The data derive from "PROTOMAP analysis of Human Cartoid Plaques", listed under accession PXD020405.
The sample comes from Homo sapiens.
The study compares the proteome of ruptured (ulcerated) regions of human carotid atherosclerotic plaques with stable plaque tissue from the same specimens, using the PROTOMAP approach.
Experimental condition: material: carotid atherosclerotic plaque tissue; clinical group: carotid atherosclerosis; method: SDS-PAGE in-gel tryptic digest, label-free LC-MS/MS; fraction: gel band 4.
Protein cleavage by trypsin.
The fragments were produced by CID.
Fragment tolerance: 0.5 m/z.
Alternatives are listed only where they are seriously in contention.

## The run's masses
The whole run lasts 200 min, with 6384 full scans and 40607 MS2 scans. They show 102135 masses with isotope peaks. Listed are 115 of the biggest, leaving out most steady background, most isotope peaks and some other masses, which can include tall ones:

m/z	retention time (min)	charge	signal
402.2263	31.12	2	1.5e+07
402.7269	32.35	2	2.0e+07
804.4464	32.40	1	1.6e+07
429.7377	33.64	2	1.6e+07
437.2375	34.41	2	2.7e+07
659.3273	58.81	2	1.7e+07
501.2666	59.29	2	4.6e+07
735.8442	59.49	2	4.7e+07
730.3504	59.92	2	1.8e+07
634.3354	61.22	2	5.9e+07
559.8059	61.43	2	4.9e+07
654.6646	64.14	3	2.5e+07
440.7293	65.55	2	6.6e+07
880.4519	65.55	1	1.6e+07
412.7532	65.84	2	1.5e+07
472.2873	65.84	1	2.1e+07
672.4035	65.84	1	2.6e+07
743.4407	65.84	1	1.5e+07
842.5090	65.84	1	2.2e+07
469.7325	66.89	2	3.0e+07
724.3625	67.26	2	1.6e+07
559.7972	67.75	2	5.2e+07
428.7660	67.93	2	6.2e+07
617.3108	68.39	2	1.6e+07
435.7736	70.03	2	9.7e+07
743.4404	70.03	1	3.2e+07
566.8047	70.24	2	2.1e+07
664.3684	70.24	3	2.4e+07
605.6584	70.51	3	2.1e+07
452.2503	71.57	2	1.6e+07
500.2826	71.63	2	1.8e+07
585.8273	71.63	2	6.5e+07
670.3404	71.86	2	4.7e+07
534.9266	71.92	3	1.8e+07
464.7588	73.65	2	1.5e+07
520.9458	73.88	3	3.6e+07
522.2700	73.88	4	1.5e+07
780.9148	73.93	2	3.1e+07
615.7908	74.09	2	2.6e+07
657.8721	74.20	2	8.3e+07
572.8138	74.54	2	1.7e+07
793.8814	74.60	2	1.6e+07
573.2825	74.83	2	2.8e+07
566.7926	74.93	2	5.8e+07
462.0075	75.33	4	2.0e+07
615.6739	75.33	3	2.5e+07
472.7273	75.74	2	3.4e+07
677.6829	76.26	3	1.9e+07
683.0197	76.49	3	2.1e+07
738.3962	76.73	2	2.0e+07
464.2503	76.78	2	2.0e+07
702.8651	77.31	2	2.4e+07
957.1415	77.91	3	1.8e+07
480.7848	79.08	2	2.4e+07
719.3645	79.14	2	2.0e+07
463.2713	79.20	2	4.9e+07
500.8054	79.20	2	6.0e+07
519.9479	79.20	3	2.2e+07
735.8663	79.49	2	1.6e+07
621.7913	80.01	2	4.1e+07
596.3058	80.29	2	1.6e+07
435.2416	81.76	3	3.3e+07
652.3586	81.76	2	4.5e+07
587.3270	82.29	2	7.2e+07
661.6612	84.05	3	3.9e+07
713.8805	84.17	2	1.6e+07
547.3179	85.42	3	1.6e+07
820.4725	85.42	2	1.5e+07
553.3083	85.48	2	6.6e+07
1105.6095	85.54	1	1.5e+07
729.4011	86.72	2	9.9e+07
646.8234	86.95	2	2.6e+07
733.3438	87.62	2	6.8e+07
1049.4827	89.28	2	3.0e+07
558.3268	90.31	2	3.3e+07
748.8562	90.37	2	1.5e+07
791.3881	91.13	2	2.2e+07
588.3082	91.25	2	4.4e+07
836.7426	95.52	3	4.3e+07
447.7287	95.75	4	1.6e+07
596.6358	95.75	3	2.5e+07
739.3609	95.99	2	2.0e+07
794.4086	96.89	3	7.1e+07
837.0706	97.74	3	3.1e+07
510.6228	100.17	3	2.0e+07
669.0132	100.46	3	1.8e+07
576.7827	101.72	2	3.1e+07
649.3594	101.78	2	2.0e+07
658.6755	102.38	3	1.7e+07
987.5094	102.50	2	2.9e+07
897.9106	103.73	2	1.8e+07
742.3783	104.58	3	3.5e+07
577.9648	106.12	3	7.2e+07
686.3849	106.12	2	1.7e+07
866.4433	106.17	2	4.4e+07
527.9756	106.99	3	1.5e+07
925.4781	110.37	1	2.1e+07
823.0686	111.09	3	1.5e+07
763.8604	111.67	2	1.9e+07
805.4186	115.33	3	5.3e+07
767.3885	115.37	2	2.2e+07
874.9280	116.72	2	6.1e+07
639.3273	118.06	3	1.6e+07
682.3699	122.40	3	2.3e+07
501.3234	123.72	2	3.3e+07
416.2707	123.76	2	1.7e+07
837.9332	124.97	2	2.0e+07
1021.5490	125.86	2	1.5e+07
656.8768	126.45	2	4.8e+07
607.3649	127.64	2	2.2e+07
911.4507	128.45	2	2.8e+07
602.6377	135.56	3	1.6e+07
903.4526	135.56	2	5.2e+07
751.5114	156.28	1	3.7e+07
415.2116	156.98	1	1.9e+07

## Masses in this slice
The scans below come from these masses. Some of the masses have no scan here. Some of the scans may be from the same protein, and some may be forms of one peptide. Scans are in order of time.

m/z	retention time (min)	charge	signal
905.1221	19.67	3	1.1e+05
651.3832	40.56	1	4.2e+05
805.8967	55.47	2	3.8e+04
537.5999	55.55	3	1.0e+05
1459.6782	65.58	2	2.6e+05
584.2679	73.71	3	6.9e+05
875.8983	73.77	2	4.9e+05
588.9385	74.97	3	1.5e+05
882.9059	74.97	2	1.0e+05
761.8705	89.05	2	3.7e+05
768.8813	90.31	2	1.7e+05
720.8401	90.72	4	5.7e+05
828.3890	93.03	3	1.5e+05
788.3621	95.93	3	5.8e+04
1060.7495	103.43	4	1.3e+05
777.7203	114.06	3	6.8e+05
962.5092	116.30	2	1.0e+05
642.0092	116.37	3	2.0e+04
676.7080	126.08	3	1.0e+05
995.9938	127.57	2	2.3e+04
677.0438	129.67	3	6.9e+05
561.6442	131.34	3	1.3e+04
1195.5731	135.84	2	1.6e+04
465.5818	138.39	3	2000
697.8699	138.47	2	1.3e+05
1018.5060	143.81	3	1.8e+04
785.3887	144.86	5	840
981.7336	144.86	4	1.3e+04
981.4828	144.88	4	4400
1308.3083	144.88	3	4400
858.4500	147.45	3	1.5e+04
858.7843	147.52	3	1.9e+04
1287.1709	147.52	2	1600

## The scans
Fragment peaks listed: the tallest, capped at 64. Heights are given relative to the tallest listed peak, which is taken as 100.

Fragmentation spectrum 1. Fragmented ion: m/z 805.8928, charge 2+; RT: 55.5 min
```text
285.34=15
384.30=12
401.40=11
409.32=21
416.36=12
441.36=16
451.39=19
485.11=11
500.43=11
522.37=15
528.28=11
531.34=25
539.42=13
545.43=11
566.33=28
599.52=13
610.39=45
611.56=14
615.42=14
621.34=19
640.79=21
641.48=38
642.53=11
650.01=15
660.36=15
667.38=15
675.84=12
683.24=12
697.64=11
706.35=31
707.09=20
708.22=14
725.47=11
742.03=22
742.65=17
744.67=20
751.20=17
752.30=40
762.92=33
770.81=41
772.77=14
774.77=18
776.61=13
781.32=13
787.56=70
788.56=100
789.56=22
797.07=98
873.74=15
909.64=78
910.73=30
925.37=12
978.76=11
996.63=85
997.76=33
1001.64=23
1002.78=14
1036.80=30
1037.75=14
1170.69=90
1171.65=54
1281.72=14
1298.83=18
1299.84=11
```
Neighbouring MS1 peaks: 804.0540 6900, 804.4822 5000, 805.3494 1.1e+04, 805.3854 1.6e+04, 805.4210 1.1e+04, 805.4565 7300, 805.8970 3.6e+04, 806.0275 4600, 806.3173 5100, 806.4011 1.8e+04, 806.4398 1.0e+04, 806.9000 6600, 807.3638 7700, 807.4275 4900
Peak annotations: y4 at 539.42, y5 +A at 610.39, y6 +D at 725.47, y8 +PS at 909.64, y9 +S at 996.63, y10 +C[Propionamide] at 1170.69, y11 +Q at 1298.83, y11^2+ at 650.01, y12^2+ +L at 706.35, y13^2+ +A at 742.03, y14^2+ +G at 770.81, b5 at 441.36, b6 +C[Propionamide] at 615.42, b10 at 1001.64, y4-17 at 522.37, y11-17 at 1281.72, a4 at 285.34, prec-18^2+ at 797.07, y5 iso1 at 611.56, y8 iso1 at 910.73, y9 iso1 at 997.76, b10 iso1 at 1002.78, y10 iso1 at 1171.65, y11 iso1 at 1299.84
Leading candidate: AGALQC[Propionamide]SPSDAYTKK - highly likely
Protein: Talin-1 (TLN1, Q9Y490)

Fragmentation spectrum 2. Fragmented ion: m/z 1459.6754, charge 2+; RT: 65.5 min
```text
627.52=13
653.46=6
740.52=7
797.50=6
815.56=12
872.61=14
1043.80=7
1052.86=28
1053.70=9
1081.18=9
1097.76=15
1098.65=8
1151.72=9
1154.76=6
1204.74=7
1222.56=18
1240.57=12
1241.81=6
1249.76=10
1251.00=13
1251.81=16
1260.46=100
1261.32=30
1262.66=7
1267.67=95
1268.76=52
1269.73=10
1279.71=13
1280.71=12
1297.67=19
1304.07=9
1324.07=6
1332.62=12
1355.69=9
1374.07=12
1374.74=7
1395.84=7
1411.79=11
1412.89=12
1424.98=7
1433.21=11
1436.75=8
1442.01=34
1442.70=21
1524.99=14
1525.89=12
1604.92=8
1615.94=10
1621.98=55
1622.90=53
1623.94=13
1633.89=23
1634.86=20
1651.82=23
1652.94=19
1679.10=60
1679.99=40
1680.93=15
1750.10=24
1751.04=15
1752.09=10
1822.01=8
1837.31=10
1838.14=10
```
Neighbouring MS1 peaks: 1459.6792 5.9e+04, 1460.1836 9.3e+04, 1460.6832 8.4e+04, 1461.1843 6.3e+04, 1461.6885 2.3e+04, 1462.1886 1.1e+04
Peak annotations: y6 at 627.52, y9 +GST at 872.61, y11 +PQ at 1097.76, y12 +G at 1154.76, y13 +P[Oxidation] at 1267.67, y15 +GS at 1411.79, y16 +P[Oxidation] at 1524.99, y17 +P at 1621.98, y18 +G at 1679.10, y19 +A at 1750.10, y23^2+ at 1052.86, y24^2+ +G at 1081.18, y28^2+ at 1260.46, y29^2+ +S at 1304.07, b15 at 1240.57, b16 +G at 1297.67, b20 at 1651.82, b22 +P[Oxidation]G at 1822.01, y13-18 at 1249.76, y17-17 at 1604.92, y23-18^2+ at 1043.80, b8-18 at 653.46, b9-18 at 740.52, b14-18 at 1151.72, b15-18 at 1222.56, b16-18 at 1279.71, b20-18 at 1633.89, b10 or y8 at 815.56, y11 iso1 at 1098.65, y13 iso1 at 1268.76, b16-18 iso1 at 1280.71, y15 iso1 at 1412.89, y16 iso1 at 1525.89, y17 iso1 at 1622.90, b20-18 iso1 at 1634.86, b20 iso1 at 1652.94, y18 iso1 at 1679.99, y19 iso1 at 1751.04
Leading candidate: GPTGSP[Oxidation]GTSGPP[Oxidation]GSAGPP[Oxidation]GSP[Oxidation]GPQGSTGPQGIR - about even / GP[Oxidation]TGSPGTSGPP[Oxidation]GSAGPP[Oxidation]GSP[Oxidation]GPQGSTGPQGIR - less likely
The peaks do not settle the modification site.
Protein: Collagen alpha-2(V) chain (COL5A2, P05997), if the peptide is right

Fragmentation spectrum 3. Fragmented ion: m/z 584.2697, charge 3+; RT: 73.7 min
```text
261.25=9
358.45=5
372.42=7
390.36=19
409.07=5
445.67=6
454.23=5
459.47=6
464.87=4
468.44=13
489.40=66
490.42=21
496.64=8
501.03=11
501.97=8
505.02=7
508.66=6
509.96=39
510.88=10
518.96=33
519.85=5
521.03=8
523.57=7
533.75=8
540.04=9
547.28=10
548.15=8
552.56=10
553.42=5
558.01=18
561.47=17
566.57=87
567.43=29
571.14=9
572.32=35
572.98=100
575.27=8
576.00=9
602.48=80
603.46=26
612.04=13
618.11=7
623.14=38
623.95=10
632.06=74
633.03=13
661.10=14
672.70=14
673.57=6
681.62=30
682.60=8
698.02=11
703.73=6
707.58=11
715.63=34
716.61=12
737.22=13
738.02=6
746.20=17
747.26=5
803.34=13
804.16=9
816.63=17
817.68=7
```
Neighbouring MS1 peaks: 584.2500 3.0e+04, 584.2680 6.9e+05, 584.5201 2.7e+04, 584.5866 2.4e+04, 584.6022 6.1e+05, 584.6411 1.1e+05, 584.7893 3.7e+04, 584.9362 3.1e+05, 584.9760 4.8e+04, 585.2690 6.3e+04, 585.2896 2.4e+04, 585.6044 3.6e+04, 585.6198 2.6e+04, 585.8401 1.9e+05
Peak annotations: y2 +NK at 261.25, y3 +E at 390.36, y4 +V at 489.40, y5 +L at 602.48, y6 +L at 715.63, y6^2+ at 358.45, y7 +T at 816.63, y7^2+ at 409.07, b7^2+ at 468.44, b8^2+ +T at 518.96, b9^2+ +L at 575.27, b10^2+ +L at 632.06, b11^2+ +V at 681.62, b12^2+ +E at 746.20, b8-18^2+ at 509.96, b9-18^2+ at 566.57, y5 iso1 at 603.46, y6 iso1 at 716.61, y7 iso1 at 817.68
Leading candidate: QEHC[Carbamidomethyl]GC[Carbamidomethyl]YTLLVENK - almost certain
Protein: Myosin light chain kinase, smooth muscle (MYLK, Q15746)

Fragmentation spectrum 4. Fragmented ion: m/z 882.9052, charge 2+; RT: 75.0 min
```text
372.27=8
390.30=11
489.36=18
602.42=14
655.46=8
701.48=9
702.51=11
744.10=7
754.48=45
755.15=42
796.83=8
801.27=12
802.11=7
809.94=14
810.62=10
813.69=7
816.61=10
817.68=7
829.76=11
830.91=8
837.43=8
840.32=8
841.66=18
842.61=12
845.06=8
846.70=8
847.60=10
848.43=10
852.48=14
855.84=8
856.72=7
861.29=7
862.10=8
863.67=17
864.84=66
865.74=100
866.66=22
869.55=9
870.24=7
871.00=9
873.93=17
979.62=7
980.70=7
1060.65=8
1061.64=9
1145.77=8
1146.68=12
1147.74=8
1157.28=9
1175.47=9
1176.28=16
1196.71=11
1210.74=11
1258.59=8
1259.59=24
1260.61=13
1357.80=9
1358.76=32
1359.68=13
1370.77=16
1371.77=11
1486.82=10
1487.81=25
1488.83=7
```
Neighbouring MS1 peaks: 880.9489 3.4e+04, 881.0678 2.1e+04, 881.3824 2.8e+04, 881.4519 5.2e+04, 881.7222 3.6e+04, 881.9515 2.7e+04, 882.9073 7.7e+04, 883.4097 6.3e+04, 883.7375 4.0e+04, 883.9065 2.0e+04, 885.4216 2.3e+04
Relative to scan 3, this peptide measures about 14.01 Da heavier. Recurring here: that scan's y3, y4, y5 and y7.
Peak annotations: y3 +ENK at 390.30, y4 +V at 489.36, y5 +L at 602.42, y7 +TL at 816.61, y8 +Y at 979.62, y10 +GC[Carbamidomethyl] at 1196.71, y11 +C[Propionamide] at 1370.77, y12^2+ +H at 754.48, y3-18 at 372.27, b10-18 at 1258.59, b10-17 at 1259.59, b11-18 at 1357.80, b11-17 at 1358.76, b12-18 at 1486.82, b12-17 at 1487.81, b13^2+ or y13-18^2+ at 809.94, prec-18^2+ at 873.93, b10-17 iso1 at 1260.61, b11-17 iso1 at 1359.68, y11 iso1 at 1371.77, b12-17 iso1 at 1488.83
Leading candidate: QEHC[Propionamide]GC[Carbamidomethyl]YTLLVENK - highly likely
Protein: Myosin light chain kinase, smooth muscle (MYLK, Q15746)

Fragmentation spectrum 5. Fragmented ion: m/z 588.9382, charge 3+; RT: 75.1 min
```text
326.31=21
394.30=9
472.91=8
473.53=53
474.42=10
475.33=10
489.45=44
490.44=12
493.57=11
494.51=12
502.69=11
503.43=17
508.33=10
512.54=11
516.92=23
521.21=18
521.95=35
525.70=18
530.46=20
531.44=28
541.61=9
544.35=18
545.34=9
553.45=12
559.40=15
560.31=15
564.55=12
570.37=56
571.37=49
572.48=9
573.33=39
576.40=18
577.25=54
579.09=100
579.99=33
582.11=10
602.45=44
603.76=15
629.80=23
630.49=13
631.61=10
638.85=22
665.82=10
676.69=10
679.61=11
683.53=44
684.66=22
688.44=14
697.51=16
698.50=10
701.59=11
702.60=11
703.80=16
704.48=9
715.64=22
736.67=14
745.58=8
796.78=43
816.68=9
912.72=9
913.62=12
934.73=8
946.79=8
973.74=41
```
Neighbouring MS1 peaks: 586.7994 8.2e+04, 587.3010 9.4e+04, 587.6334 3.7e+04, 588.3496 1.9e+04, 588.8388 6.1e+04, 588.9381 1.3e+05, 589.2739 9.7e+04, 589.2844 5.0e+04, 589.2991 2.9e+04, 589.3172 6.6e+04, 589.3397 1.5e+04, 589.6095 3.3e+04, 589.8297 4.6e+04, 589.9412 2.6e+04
The same neutral mass as scan 4, in a different charge state and at about the same time. The peaks in common include scan 4's y4, y5 and y7.
Peak annotations: y4 at 489.45, y5 +L at 602.45, y6 +L at 715.64, y7 +T at 816.68, y9^2+ +C[Carbamidomethyl]Y at 570.37, b10^2+ at 638.85, b11^2+ +V at 688.44
Leading candidate: QEHC[Propionamide]GC[Carbamidomethyl]YTLLVENK - about even
Protein: Myosin light chain kinase, smooth muscle (MYLK, Q15746), if the peptide is right

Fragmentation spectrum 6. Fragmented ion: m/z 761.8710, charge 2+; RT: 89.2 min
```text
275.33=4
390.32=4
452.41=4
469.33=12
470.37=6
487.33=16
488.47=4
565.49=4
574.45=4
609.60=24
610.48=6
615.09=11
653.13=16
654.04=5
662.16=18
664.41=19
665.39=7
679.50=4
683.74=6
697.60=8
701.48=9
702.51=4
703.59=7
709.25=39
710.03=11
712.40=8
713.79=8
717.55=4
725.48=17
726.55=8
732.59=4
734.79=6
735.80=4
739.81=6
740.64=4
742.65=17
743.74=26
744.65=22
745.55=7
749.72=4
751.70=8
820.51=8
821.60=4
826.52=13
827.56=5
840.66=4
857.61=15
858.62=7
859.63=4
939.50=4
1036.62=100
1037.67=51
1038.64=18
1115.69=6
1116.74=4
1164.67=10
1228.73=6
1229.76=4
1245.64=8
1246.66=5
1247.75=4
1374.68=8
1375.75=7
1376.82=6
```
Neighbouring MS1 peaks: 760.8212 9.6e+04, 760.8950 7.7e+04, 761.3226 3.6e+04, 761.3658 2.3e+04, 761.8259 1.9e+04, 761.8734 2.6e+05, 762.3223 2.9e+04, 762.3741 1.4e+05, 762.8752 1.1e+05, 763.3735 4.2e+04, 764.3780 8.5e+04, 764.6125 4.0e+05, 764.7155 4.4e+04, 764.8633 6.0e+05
Peak annotations: y4 at 565.49, y5 +C[Carbamidomethyl] at 725.48, y6 +T at 826.52, y7 +I at 939.50, y8 +P at 1036.62, y9 +Q at 1164.67, y11^2+ +GT at 662.16, b5 at 487.33, b7 +PI at 697.60, b11 at 1245.64, y11-18^2+ at 653.13, b5-18 at 469.33, b7-18 at 679.50, b11-17 at 1228.73, b5 iso1 at 488.47, y5 iso1 at 726.55, y6 iso1 at 827.56, y8 iso1 at 1037.67, b11-17 iso1 at 1229.76, b11 iso1 at 1246.66
Leading candidate: VTGTQPITC[Carbamidomethyl]TWMK - almost certain
Protein: Myosin light chain kinase, smooth muscle (MYLK, Q15746)

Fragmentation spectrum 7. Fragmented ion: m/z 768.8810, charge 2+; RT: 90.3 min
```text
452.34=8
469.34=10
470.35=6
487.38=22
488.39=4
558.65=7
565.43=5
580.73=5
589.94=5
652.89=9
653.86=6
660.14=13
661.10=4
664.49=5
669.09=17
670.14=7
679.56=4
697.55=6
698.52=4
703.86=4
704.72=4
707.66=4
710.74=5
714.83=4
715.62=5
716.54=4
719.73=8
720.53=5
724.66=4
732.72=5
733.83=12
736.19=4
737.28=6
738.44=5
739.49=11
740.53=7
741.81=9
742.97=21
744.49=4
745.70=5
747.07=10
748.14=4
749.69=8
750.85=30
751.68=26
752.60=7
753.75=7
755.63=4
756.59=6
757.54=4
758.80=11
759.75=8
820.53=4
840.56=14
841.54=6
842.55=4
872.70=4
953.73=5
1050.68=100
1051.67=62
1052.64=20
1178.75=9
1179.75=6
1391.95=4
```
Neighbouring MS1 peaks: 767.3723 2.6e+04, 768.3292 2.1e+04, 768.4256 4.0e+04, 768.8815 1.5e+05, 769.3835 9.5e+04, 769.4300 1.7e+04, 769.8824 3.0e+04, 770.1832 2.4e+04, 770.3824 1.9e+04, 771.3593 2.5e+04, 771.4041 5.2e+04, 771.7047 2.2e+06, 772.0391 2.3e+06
Against scan 6, the neutral mass is about 14.02 Da heavier. Recurring here: scan 6's b5, b7 and y4. Shifted by that mass: that scan's y5 to 739.49, y6 to 840.56, y7 to 953.73, y8 to 1050.68, y9 to 1178.75.
Peak annotations: y4 at 565.43, y5 +C[Propionamide] at 739.49, y6 +T at 840.56, y7 +I at 953.73, y8 +P at 1050.68, y9 +Q at 1178.75, y9^2+ at 589.94, y11^2+ +GT at 669.09, y12^2+ +T at 719.73, b5 at 487.38, b7 +PI at 697.55, y11-18^2+ at 660.14, b5-18 at 469.34, b7-18 at 679.56, b5 iso1 at 488.39, y5 iso1 at 740.53, y6 iso1 at 841.54, y8 iso1 at 1051.67, y9 iso1 at 1179.75
Leading candidate: VTGTQPITC[Propionamide]TWMK - highly likely
Protein: Myosin light chain kinase, smooth muscle (MYLK, Q15746)

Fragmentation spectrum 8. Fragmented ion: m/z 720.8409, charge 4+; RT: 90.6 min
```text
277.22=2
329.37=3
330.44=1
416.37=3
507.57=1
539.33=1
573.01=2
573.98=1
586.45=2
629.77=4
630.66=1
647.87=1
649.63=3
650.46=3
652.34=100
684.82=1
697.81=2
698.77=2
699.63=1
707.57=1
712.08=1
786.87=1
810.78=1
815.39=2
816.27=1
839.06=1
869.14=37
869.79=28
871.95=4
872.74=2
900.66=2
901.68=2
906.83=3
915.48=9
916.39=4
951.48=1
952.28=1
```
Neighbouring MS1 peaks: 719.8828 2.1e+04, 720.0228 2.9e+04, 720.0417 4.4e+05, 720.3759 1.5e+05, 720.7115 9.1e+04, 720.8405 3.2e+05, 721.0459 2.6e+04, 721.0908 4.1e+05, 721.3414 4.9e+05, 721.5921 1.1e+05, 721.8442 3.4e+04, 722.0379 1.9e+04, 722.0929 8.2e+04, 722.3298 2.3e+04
Peak annotations: nothing assigned
Leading candidate: no confident match

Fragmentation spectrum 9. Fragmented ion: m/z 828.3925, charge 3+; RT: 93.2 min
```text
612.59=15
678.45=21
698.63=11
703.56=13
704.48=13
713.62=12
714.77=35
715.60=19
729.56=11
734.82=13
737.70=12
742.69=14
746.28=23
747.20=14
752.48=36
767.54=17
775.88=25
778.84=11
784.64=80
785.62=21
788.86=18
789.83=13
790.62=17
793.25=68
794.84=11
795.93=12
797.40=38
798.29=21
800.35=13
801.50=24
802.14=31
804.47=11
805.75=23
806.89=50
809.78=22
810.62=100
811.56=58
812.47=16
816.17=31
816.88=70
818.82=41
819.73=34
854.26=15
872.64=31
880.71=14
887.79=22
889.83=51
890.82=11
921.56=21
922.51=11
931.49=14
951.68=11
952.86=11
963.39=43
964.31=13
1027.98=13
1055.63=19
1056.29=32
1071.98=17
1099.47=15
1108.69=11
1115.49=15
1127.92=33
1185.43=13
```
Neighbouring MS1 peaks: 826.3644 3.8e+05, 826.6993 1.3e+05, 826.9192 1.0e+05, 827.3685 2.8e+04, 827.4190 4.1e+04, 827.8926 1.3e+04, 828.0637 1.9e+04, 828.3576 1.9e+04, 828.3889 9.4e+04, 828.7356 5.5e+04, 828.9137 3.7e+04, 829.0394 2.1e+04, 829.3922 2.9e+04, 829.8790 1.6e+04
Peak annotations: y6 at 678.45, y7 +D at 793.25, y15^2+ at 797.40, y16^2+ +I at 854.26, y17^2+ +A at 889.83, y18^2+ +M[Oxidation] at 963.39, y20^2+ +GQ[Deamidated] at 1056.29, y21^2+ +S at 1099.47, y22^2+ +G at 1127.92, y22^3+ at 752.48
Leading candidate: IDGSGQ[Deamidated]M[Oxidation]AITVDVEVASDTPHPAR - less likely
Protein: Beta-galactosidase (lacZ, P00722, Escherichia coli), if the peptide is right

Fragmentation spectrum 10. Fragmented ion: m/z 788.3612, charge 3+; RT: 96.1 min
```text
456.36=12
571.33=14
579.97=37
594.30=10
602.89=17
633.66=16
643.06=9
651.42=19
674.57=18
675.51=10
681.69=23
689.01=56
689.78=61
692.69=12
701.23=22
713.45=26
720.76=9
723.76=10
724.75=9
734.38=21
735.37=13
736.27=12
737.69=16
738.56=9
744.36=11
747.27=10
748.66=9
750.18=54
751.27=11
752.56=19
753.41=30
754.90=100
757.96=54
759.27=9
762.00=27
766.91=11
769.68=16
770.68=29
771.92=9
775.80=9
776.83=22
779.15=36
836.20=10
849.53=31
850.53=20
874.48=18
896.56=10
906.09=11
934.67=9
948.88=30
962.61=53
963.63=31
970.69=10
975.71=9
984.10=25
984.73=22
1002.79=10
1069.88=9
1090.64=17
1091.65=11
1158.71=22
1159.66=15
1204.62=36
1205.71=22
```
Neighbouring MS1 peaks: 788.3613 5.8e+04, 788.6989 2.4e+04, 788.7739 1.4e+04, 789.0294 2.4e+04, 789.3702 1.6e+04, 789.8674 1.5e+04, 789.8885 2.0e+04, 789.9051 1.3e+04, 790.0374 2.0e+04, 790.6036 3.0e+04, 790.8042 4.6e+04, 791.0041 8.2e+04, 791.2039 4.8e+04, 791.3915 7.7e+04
Peak annotations: y4 at 456.36, y5 +D at 571.33, y6 +Y at 734.38, y7 +D at 849.53, y8 +L at 962.61, y10 +PV at 1158.71, y10^2+ at 579.97, y20^3+ at 750.18, b10 at 1090.64, b11 +N at 1204.62, b11^2+ at 602.89, b12^2+ +P at 651.42, b16^2+ at 896.56, b13^2+ or b19^3+ at 701.23, y6 iso1 at 735.37, y7 iso1 at 850.53, y8 iso1 at 963.63, b10 iso1 at 1091.65, y10 iso1 at 1159.66, b11 iso1 at 1205.71
Leading candidate: DSFDDRGPSLNPVLDYDHGSR isolated at M+1 - more likely than not / DSFDDRGPSLN[Deamidated]PVLDYDHGSR - less likely
The extra dalton could be deamidation or an isotope peak.
Protein: Matrin-3 (MATR3, P43243), if the peptide is right

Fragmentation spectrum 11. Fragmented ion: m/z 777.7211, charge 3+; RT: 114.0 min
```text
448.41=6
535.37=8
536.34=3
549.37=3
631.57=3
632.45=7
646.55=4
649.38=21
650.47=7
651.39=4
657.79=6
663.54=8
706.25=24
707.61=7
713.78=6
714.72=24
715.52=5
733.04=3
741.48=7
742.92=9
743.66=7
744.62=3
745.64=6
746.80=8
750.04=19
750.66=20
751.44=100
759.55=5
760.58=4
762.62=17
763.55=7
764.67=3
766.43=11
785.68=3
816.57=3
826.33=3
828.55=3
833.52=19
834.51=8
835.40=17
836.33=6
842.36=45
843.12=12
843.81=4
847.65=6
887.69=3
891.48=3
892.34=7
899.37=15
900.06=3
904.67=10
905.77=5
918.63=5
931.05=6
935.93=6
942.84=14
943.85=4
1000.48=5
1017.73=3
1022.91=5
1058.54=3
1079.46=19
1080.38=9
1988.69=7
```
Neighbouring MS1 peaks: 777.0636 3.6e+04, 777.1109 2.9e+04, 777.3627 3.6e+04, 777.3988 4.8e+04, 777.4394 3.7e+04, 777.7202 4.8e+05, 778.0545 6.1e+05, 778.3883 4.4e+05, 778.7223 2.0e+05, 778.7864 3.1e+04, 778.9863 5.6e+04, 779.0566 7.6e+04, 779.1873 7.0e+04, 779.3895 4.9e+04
Peak annotations: y3 +C[Carbamidomethyl]LR at 448.41, y4 +S at 535.37, y5 +N at 649.38, y6 +L at 762.62, y7 +A at 833.52, y8 +A at 904.67, y9 +I at 1017.73, y13^2+ at 746.80, b12^2+ at 657.79, b13^2+ +I at 714.72, b14^2+ +A at 750.04, b15^2+ +A at 785.68, b16^2+ +L at 842.36, b17^2+ +N at 899.37, b18^2+ +S at 942.84, b20^2+ +C[Carbamidomethyl]L at 1079.46, y5-17 at 632.45, y7-17 at 816.57, y4 iso1 at 536.34, y5 iso1 at 650.47, y6 iso1 at 763.55, y7 iso1 at 834.51, y8 iso1 at 905.77
Leading candidate: DKAPGQLEC[Propionamide]ETAIAALNSC[Carbamidomethyl]LR - about even
Protein: Talin-1 (TLN1, Q9Y490), if the peptide is right

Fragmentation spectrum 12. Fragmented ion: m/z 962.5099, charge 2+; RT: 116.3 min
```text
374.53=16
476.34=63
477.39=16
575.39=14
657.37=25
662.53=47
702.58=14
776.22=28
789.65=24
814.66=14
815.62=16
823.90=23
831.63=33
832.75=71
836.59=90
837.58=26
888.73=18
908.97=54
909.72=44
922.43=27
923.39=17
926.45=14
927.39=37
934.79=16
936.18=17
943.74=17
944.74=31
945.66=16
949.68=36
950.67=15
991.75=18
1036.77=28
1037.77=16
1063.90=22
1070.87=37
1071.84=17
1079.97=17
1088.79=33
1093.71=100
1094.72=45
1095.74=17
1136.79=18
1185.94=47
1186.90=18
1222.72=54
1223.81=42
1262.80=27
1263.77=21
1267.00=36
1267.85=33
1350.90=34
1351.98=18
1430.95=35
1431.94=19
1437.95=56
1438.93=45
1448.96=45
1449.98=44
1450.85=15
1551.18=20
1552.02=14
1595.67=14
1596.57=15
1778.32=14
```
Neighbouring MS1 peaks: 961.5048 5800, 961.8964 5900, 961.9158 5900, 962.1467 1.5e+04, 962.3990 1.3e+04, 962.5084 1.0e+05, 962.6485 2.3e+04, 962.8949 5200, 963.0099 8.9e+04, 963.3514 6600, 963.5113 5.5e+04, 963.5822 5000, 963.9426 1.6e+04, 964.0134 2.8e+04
Peak annotations: y4 at 476.34, y5 +V at 575.39, y6 +S at 662.53, y7 +C[Propionamide] at 836.59, y8 +L at 949.68, y9 +S at 1036.77, y10 +G at 1093.71, y11 +E at 1222.72, y12 +Q at 1350.90, y13 +S at 1437.95, y14^2+ +L at 776.22, y15^2+ +I at 832.75, b3 +FII at 374.53, b6 +LSQ at 702.58, b7 +E at 831.63, b8 +G at 888.73, b10 +SL at 1088.79, b11 +C[Propionamide] at 1262.80, b13 +SV at 1448.96, b7-17 at 814.66, y4 iso1 at 477.39, y7 iso1 at 837.58, y8 iso1 at 950.67, y9 iso1 at 1037.77, y10 iso1 at 1094.72, y11 iso1 at 1223.81, b11 iso1 at 1263.77, y12 iso1 at 1351.98, y13 iso1 at 1438.93, b13 iso1 at 1449.98
Leading candidate: FIILSQEGSLC[Propionamide]SVSIEK - highly likely
Protein: Myosin light chain kinase, smooth muscle (MYLK, Q15746)

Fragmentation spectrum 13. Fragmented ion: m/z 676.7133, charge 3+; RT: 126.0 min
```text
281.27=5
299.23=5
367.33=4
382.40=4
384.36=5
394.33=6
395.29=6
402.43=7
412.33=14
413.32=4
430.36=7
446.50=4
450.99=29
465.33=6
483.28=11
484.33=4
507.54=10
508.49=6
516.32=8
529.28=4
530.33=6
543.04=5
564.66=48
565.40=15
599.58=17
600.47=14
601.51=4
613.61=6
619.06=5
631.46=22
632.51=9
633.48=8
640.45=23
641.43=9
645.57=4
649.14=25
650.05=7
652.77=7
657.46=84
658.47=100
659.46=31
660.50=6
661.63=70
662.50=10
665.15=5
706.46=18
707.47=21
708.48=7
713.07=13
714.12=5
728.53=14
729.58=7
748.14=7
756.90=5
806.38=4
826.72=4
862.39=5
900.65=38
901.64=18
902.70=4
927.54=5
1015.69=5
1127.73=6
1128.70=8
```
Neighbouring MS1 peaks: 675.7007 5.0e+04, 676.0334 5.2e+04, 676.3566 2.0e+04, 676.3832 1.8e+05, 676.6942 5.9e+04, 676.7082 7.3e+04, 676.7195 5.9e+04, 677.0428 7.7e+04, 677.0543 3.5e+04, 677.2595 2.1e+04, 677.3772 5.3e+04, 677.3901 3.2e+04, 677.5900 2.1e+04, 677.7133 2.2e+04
Peak annotations: y4 at 529.28, y7 +QRS at 900.65, y7^2+ at 450.99, y8^2+ +L at 507.54, y10 +GG at 1127.73, b11 at 1128.70, b17^2+ at 927.54, y10^2+ or b11^2+ at 564.66, y7 iso1 at 901.64
Leading candidate: APEYTEPLGGLQRSLKIR - about even
Protein: Breast cancer metastasis-suppressor 1 (BRMS1, Q9HCU9), if the peptide is right

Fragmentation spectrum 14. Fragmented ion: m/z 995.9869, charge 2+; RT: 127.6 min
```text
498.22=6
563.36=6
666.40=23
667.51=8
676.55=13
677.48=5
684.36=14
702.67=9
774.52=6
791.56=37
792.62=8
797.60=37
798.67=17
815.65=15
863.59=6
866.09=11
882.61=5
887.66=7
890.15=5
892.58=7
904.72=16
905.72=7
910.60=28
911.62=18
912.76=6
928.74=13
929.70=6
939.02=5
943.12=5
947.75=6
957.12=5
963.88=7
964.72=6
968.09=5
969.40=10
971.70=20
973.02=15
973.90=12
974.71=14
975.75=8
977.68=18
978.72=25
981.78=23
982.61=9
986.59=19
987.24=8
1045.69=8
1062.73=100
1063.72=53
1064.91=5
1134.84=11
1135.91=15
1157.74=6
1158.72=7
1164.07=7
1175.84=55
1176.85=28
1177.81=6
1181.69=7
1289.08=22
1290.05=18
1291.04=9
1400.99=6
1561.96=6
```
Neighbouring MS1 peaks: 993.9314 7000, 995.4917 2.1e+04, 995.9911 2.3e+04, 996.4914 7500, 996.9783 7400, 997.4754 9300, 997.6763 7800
Peak annotations: y5 at 563.36, y6 +L at 676.55, y7 +D at 791.56, y8 +L at 904.72, y10 +AS at 1062.73, y11 +I at 1175.84, y12 +L at 1289.08, y14 +SW at 1561.96, y16^2+ +SD at 882.61, b6 at 702.67, b7 +L at 815.65, b8 +I at 928.74, y7-17 at 774.52, y8-17 at 887.66, y9-17 at 974.71, y10-17 at 1045.69, y11-18 at 1157.74, y11-17 at 1158.72, b6-18 at 684.36, b7-18 at 797.60, b8-18 at 910.60, a9 at 971.70, prec-18^2+ at 986.59, y6 iso1 at 677.48, y7 iso1 at 792.62, b7-18 iso1 at 798.67, y8 iso1 at 905.72, b8-18 iso1 at 911.62, b8 iso1 at 929.70, y9-17 iso1 at 975.75, y10 iso1 at 1063.72, y11 iso1 at 1176.85, y12 iso1 at 1290.05
Leading candidate: EPSDSWLIASLDLQNSSK isolated at M+1 - highly likely
Protein: MAM domain-containing protein 2 (MAMDC2, Q7Z304)

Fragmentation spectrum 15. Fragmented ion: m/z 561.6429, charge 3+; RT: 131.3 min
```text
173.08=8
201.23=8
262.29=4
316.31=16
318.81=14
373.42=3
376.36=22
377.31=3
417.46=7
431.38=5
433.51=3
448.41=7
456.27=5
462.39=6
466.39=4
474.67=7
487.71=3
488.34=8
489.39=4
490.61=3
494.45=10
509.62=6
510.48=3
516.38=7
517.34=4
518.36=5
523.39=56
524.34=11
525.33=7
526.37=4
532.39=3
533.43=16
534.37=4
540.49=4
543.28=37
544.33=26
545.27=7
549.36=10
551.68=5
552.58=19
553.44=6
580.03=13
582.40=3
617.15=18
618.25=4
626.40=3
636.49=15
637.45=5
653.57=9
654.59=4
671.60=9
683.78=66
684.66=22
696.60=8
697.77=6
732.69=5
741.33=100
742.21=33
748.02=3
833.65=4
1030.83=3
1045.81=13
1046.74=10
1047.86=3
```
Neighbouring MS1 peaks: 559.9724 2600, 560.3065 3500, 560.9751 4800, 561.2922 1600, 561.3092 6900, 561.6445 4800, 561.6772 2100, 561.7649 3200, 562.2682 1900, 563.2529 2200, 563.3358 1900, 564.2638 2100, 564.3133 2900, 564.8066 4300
Peak annotations: nothing assigned
Leading candidate: none found

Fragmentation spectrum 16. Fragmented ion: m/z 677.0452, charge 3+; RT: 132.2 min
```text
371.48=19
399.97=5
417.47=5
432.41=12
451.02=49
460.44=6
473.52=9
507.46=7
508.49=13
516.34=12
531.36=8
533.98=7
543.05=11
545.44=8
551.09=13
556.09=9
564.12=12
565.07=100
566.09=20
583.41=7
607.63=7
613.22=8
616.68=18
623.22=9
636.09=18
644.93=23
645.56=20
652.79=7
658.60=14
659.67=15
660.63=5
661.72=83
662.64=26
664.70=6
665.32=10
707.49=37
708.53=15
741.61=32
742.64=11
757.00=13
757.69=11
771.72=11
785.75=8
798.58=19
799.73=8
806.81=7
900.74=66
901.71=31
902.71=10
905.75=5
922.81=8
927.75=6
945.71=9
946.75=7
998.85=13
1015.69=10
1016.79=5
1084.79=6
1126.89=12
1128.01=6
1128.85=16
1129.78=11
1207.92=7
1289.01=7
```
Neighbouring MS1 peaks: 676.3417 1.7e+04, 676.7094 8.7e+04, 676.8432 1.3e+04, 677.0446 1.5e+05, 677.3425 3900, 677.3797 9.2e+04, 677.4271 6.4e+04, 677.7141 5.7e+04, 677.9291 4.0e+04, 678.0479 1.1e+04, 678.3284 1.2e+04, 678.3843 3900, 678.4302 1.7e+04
Peak annotations: nothing assigned
Leading candidate: unknown

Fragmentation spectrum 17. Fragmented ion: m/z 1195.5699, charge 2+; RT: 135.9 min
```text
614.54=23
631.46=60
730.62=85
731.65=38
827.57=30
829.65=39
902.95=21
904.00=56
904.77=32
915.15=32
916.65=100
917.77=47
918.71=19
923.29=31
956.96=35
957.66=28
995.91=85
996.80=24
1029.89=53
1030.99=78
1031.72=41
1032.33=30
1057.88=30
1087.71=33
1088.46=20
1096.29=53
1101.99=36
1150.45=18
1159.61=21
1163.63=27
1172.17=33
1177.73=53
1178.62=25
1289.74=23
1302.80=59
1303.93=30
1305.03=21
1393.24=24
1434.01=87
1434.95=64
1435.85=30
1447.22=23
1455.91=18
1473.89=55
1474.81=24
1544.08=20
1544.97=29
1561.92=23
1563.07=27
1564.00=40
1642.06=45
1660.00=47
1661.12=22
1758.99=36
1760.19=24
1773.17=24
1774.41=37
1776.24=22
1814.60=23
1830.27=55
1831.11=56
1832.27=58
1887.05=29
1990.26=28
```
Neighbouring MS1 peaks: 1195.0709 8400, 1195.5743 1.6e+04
Peak annotations: y5 at 631.46, y6 +V at 730.62, y7 +V at 829.65, y8 +S at 916.65, y9 +L at 1029.89, y12 +DSA at 1302.80, y13 +M at 1434.01, y14 +E at 1563.07, y16 +PL at 1773.17, y17 +G at 1830.27, y18 +C[Carbamidomethyl] at 1990.26, y18^2+ at 995.91, b8 at 827.57, b10 +EM at 1087.71, b12 +DS at 1289.74, b14 +AL at 1473.89, b16 +SV at 1660.00, b17 +V at 1758.99, b18 +Q at 1887.05, y5-17 at 614.54, y14-18 at 1544.97, b14-18 at 1455.91, y6 iso1 at 731.65, y8 iso1 at 917.77, y12 iso1 at 1303.93, y13 iso1 at 1434.95, b14 iso1 at 1474.81, b16 iso1 at 1661.12, b17 iso1 at 1760.19, y17 iso1 at 1831.11
Leading candidate: AQEAC[Carbamidomethyl]GPLEMDSALSVVQNLEK isolated at M+1 - highly likely
Protein: Talin-1 (TLN1, Q9Y490)

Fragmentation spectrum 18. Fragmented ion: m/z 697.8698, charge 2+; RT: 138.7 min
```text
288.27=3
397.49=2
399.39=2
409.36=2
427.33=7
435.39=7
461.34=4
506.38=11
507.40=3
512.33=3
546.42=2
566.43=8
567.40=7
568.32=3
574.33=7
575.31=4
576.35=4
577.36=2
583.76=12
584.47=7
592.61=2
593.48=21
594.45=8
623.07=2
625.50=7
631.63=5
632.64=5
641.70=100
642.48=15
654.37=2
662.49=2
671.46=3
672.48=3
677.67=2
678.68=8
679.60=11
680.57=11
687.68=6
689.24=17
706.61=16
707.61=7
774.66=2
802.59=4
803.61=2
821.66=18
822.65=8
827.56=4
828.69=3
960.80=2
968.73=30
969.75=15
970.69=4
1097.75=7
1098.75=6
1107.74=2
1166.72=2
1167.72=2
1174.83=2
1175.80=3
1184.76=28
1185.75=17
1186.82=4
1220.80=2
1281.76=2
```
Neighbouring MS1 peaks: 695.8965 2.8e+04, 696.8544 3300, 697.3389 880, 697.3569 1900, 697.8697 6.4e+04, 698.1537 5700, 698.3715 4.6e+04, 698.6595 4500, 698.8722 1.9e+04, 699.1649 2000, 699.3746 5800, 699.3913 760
Peak annotations: y2 +LR at 288.27, y3 +F at 435.39, y4 +A at 506.38, y5 +S at 593.48, y6 +L at 706.61, y7 +D at 821.66, y8 +F at 968.73, y9 +E at 1097.75, y10 +S at 1184.76, y11 +P at 1281.76, y11^2+ at 641.70, b4 at 427.33, b5 +F at 574.33, b7 +DL at 802.59, b10 +SAF at 1107.74, b11 +L at 1220.80, y10-18 at 1166.72, b4-18 at 409.36, b6-18 at 671.46, a4 at 399.39, a5 at 546.42, prec-18^2+ at 689.24, y4 iso1 at 507.40, y5 iso1 at 594.45, y6 iso1 at 707.61, y7 iso1 at 822.65, y8 iso1 at 969.75, y9 iso1 at 1098.75, y10 iso1 at 1185.75
Leading candidate: LPSEFDLSAFLR - almost certain
Protein: Beta-galactosidase (lacZ, P00722, Escherichia coli)

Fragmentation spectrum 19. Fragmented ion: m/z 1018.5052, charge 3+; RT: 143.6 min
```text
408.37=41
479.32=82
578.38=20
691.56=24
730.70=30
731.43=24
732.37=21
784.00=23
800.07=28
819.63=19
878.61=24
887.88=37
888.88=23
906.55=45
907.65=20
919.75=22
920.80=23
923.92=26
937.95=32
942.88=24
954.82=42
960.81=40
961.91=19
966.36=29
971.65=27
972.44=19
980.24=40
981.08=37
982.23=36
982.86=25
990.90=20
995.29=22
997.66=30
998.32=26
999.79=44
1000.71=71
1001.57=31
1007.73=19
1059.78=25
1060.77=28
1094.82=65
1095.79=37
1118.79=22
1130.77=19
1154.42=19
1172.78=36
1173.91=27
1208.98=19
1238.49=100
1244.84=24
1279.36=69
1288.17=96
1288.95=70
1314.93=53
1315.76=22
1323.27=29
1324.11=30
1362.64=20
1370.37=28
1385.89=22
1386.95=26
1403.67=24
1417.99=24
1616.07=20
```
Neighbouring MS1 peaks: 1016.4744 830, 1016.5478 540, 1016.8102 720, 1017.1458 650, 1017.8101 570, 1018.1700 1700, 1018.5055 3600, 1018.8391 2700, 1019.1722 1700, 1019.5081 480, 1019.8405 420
Peak annotations: y3 +C[Carbamidomethyl]TK at 408.37, y4 +A at 479.32, y5 +V at 578.38, y6 +L at 691.56, y7 +Q at 819.63, y8 +S at 906.55, y9 +T at 1007.73, y10 +S at 1094.82, y14^2+ at 784.00, y19^2+ at 997.66, b7 at 731.43, b9 +TQ at 960.81, b10 +V at 1059.78, b11 +I at 1172.78, b13 +AA at 1314.93, b14 +A at 1385.89, b17^2+ +TQC[Carbamidomethyl] at 887.88, b18^2+ +A at 923.92, b19^2+ +L at 980.24, b24^2+ at 1238.49, b26^2+ +VA at 1323.27, y8 iso1 at 907.65, b9 iso1 at 961.91, y10 iso1 at 1095.79, b11 iso1 at 1173.91, b13 iso1 at 1315.76
Leading candidate: TEDSGLQTQVIAAATQC[Carbamidomethyl]ALSTSQLVAC[Carbamidomethyl]TK isolated at M+1 - more likely than not / TEDSGLQTQVIAAATQ[Deamidated]C[Carbamidomethyl]ALSTSQLVAC[Carbamidomethyl]TK - less likely
The extra dalton could be deamidation or an isotope peak.
Protein: Talin-1 (TLN1, Q9Y490), if the peptide is right

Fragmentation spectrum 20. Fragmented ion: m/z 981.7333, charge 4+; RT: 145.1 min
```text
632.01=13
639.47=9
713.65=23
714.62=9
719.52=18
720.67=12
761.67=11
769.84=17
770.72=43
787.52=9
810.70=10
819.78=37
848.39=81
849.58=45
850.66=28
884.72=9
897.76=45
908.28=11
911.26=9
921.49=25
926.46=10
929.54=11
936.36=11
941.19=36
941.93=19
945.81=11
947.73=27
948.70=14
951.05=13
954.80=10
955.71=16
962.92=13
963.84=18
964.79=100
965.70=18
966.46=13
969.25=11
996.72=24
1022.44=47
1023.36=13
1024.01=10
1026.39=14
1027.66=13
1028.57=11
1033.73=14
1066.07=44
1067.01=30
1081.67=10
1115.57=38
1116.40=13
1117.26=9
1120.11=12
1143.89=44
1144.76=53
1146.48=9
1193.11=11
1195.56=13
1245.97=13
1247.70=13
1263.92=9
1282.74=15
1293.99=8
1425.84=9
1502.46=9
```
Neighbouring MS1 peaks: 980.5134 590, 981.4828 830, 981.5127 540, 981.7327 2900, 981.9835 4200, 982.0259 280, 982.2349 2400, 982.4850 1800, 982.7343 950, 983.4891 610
Peak annotations: y6 at 719.52, y7 +E at 848.39, y8 +V at 947.73, y11 +QGL at 1245.97, y19^2+ at 1022.44, y20^2+ +S at 1066.07, y21^2+ +V at 1115.57, y22^2+ +G at 1143.89, y29^2+ at 1502.46, b9 at 921.49, b14 at 1425.84, b18^2+ at 897.76, b19^2+ +S at 941.19, b25^2+ at 1247.70, y7 iso1 at 849.58, y8 iso1 at 948.70
Leading candidate: ALC[Carbamidomethyl]GFTEAAAQAAYLVGVSDPN[Deamidated]SQAGQQGLVEPTQFAR - about even / ALC[Carbamidomethyl]GFTEAAAQAAYLVGVSDPNSQ[Deamidated]AGQQGLVEPTQFAR - less likely / ALC[Carbamidomethyl]GFTEAAAQAAYLVGVSDPNSQAGQQGLVEPTQFAR isolated at M+1 - less likely / ALC[Carbamidomethyl]GFTEAAAQAAYLVGVSDPNSQAGQ[Deamidated]QGLVEPTQFAR - less likely
Protein: Talin-1 (TLN1, Q9Y490)

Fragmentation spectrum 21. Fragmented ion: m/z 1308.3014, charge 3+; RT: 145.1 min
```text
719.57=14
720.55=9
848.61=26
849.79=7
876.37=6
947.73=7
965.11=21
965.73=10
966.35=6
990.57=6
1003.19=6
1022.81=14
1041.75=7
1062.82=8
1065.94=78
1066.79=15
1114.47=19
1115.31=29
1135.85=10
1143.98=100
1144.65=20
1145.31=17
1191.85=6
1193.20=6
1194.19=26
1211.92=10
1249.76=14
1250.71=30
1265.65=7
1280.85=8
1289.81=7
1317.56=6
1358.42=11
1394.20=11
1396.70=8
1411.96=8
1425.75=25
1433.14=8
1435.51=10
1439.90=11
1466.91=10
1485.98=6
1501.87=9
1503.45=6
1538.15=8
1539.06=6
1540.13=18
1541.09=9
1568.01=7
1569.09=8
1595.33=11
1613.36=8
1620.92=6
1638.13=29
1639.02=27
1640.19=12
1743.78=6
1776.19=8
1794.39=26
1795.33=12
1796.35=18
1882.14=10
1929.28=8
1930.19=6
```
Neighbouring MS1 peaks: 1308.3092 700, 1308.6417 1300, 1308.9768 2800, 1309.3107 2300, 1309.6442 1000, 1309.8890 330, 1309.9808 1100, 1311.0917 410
Peak annotations: y6 at 719.57, y7 +E at 848.61, y8 +V at 947.73, y20^2+ at 1065.94, y21^2+ +V at 1115.31, y22^2+ +G at 1143.98, y23^2+ +V at 1193.20, y24^2+ +L at 1249.76, b12 at 1191.85, b14 +AY at 1425.75, b24^2+ at 1211.92, b37^3+ at 1250.71, b16-17 at 1620.92, y14 or y29^2+ at 1501.87, y7 iso1 at 849.79
Leading candidate: ALC[Carbamidomethyl]GFTEAAAQAAYLVGVSDPNSQAGQQGLVEPTQFAR - highly likely
Protein: Talin-1 (TLN1, Q9Y490)

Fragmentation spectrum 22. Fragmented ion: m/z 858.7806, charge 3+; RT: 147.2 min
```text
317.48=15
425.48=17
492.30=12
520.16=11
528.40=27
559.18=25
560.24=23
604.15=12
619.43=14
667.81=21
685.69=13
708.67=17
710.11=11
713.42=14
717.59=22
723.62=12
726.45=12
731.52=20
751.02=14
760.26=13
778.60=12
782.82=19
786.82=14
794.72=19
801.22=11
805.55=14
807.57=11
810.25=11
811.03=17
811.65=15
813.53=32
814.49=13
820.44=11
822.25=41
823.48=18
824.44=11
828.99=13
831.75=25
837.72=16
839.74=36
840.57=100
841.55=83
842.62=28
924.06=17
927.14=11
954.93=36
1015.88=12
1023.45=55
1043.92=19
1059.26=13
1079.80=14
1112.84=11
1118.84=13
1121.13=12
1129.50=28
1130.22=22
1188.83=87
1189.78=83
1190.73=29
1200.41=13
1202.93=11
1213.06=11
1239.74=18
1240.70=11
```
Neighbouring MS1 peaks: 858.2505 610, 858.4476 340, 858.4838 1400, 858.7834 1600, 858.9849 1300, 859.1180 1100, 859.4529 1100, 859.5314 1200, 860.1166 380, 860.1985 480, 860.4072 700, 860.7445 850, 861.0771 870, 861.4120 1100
Peak annotations: y15^2+ at 782.82, y16^2+ +G at 811.03, y18^2+ +LL at 924.06, y20^2+ +AQ at 1023.45, y24^2+ at 1202.93, b13 at 1239.74, b17^2+ at 805.55, a9 at 813.53, b13 iso1 at 1240.70
Leading candidate: AVSSAIAQLLGEVAQGNEN[Deamidated]YAGIAAR - less likely / AVSSAIAQLLGEVAQGN[Deamidated]ENYAGIAAR - less likely
The peaks do not settle the modification site.
Protein: Talin-1 (TLN1, Q9Y490), if the peptide is right

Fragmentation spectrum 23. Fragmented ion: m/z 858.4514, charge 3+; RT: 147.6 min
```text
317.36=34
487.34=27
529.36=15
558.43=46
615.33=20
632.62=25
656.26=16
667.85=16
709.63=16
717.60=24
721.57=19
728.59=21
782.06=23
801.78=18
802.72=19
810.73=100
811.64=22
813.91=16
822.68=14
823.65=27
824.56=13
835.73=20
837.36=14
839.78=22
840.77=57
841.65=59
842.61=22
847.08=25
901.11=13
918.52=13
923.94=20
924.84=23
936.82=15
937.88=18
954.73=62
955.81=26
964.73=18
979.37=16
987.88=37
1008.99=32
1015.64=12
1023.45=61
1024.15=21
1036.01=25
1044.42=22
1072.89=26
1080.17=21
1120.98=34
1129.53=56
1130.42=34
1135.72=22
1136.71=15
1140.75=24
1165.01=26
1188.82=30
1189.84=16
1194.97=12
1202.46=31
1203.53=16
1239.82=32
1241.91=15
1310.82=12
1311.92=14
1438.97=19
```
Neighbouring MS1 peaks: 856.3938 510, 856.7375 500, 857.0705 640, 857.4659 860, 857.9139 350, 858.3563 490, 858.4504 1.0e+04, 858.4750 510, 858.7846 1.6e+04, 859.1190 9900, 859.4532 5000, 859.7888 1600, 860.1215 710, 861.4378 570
Peak annotations: y3 +AAR at 317.36, y5 +GI at 487.34, y6 +A at 558.43, y7 +Y at 721.57, y8 +N at 835.73, y9 +E at 964.73, y11 +GN at 1135.72, y12^2+ +Q at 632.62, y13^2+ +A at 667.85, y14^2+ +V at 717.60, y15^2+ +E at 782.06, y16^2+ +G at 810.73, y18^2+ +LL at 923.94, y19^2+ +Q at 987.88, y20^2+ +A at 1023.45, y24^2+ at 1202.46, b6 at 529.36, b8 +AQ at 728.59, b9 +L at 841.65, b10 +L at 954.73, b12 +GE at 1140.75, b13 +V at 1239.82, b14 +A at 1310.82, b14^2+ at 656.26, b15 +Q at 1438.97, b20^2+ at 1008.99, b21^2+ +A at 1044.42, b22^2+ +G at 1072.89, b23^2+ +I at 1129.53, b24^2+ +A at 1165.01, b9-18 at 823.65, b9-18 iso1 at 824.56, b9 iso1 at 842.61, b10 iso1 at 955.81, y11 iso1 at 1136.71
Leading candidate: AVSSAIAQLLGEVAQGNENYAGIAAR - almost certain
Protein: Talin-1 (TLN1, Q9Y490)

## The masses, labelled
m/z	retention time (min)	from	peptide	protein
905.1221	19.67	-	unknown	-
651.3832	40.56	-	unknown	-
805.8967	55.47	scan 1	AGALQC[Propionamide]SPSDAYTKK	TLN1
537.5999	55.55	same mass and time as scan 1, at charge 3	AGALQC[Propionamide]SPSDAYTKK	TLN1
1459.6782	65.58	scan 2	GPTGSP[Oxidation]GTSGPP[Oxidation]GSAGPP[Oxidation]GSP[Oxidation]GPQGSTGPQGIR (uncertain)	COL5A2, if the peptide is right
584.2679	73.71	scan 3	QEHC[Carbamidomethyl]GC[Carbamidomethyl]YTLLVENK	MYLK
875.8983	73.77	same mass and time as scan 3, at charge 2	QEHC[Carbamidomethyl]GC[Carbamidomethyl]YTLLVENK	MYLK
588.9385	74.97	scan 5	QEHC[Propionamide]GC[Carbamidomethyl]YTLLVENK (uncertain)	MYLK, if the peptide is right
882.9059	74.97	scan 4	QEHC[Propionamide]GC[Carbamidomethyl]YTLLVENK	MYLK
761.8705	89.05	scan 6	VTGTQPITC[Carbamidomethyl]TWMK	MYLK
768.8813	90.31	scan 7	VTGTQPITC[Propionamide]TWMK	MYLK
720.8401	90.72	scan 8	unknown	-
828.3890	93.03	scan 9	IDGSGQ[Deamidated]M[Oxidation]AITVDVEVASDTPHPAR (only a guess)	lacZ, if the peptide is right
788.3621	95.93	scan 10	DSFDDRGPSLNPVLDYDHGSR isolated at M+1 (uncertain)	MATR3, if the peptide is right
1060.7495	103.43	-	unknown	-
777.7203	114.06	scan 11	DKAPGQLEC[Propionamide]ETAIAALNSC[Carbamidomethyl]LR (only a guess)	TLN1, if the peptide is right
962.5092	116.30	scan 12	FIILSQEGSLC[Propionamide]SVSIEK	MYLK
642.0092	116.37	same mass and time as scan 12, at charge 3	FIILSQEGSLC[Propionamide]SVSIEK	MYLK
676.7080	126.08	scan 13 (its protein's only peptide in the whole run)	APEYTEPLGGLQRSLKIR (only a guess)	BRMS1, if the peptide is right (rests on one peptide)
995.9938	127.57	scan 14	EPSDSWLIASLDLQNSSK isolated at M+1	MAMDC2
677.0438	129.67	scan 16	unknown	-
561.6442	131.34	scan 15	unknown	-
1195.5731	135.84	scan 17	AQEAC[Carbamidomethyl]GPLEMDSALSVVQNLEK isolated at M+1	TLN1
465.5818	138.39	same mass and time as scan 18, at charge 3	LPSEFDLSAFLR	lacZ
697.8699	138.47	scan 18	LPSEFDLSAFLR	lacZ
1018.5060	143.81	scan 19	TEDSGLQTQVIAAATQC[Carbamidomethyl]ALSTSQLVAC[Carbamidomethyl]TK isolated at M+1 (uncertain)	TLN1, if the peptide is right
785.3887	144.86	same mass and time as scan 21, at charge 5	ALC[Carbamidomethyl]GFTEAAAQAAYLVGVSDPNSQAGQQGLVEPTQFAR	TLN1
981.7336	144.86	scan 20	ALC[Carbamidomethyl]GFTEAAAQAAYLVGVSDPN[Deamidated]SQAGQQGLVEPTQFAR (modification uncertain)	TLN1
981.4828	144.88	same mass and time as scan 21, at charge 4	ALC[Carbamidomethyl]GFTEAAAQAAYLVGVSDPNSQAGQQGLVEPTQFAR	TLN1
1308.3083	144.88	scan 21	ALC[Carbamidomethyl]GFTEAAAQAAYLVGVSDPNSQAGQQGLVEPTQFAR	TLN1
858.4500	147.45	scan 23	AVSSAIAQLLGEVAQGNENYAGIAAR	TLN1
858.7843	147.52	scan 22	AVSSAIAQLLGEVAQGNEN[Deamidated]YAGIAAR (only a guess)	TLN1, if the peptide is right
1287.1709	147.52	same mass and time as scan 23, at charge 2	AVSSAIAQLLGEVAQGNENYAGIAAR	TLN1

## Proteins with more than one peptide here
- Scans 1, 17, 20, 21 and 23: 4 peptides of Talin-1 (TLN1, Q9Y490). These scans cover residues 1041-1062, 1097-1122, 1432-1469 and 1934-1948 of its 2541 residues. Scans 11, 19 and 22 may belong here too.
- Scans 3, 4, 6, 7 and 12: 3 peptides of Myosin light chain kinase, smooth muscle (MYLK, Q15746). These scans cover residues 1143-1159, 1261-1273 and 1302-1315 of its 1914 residues. Scan 5 may belong here too.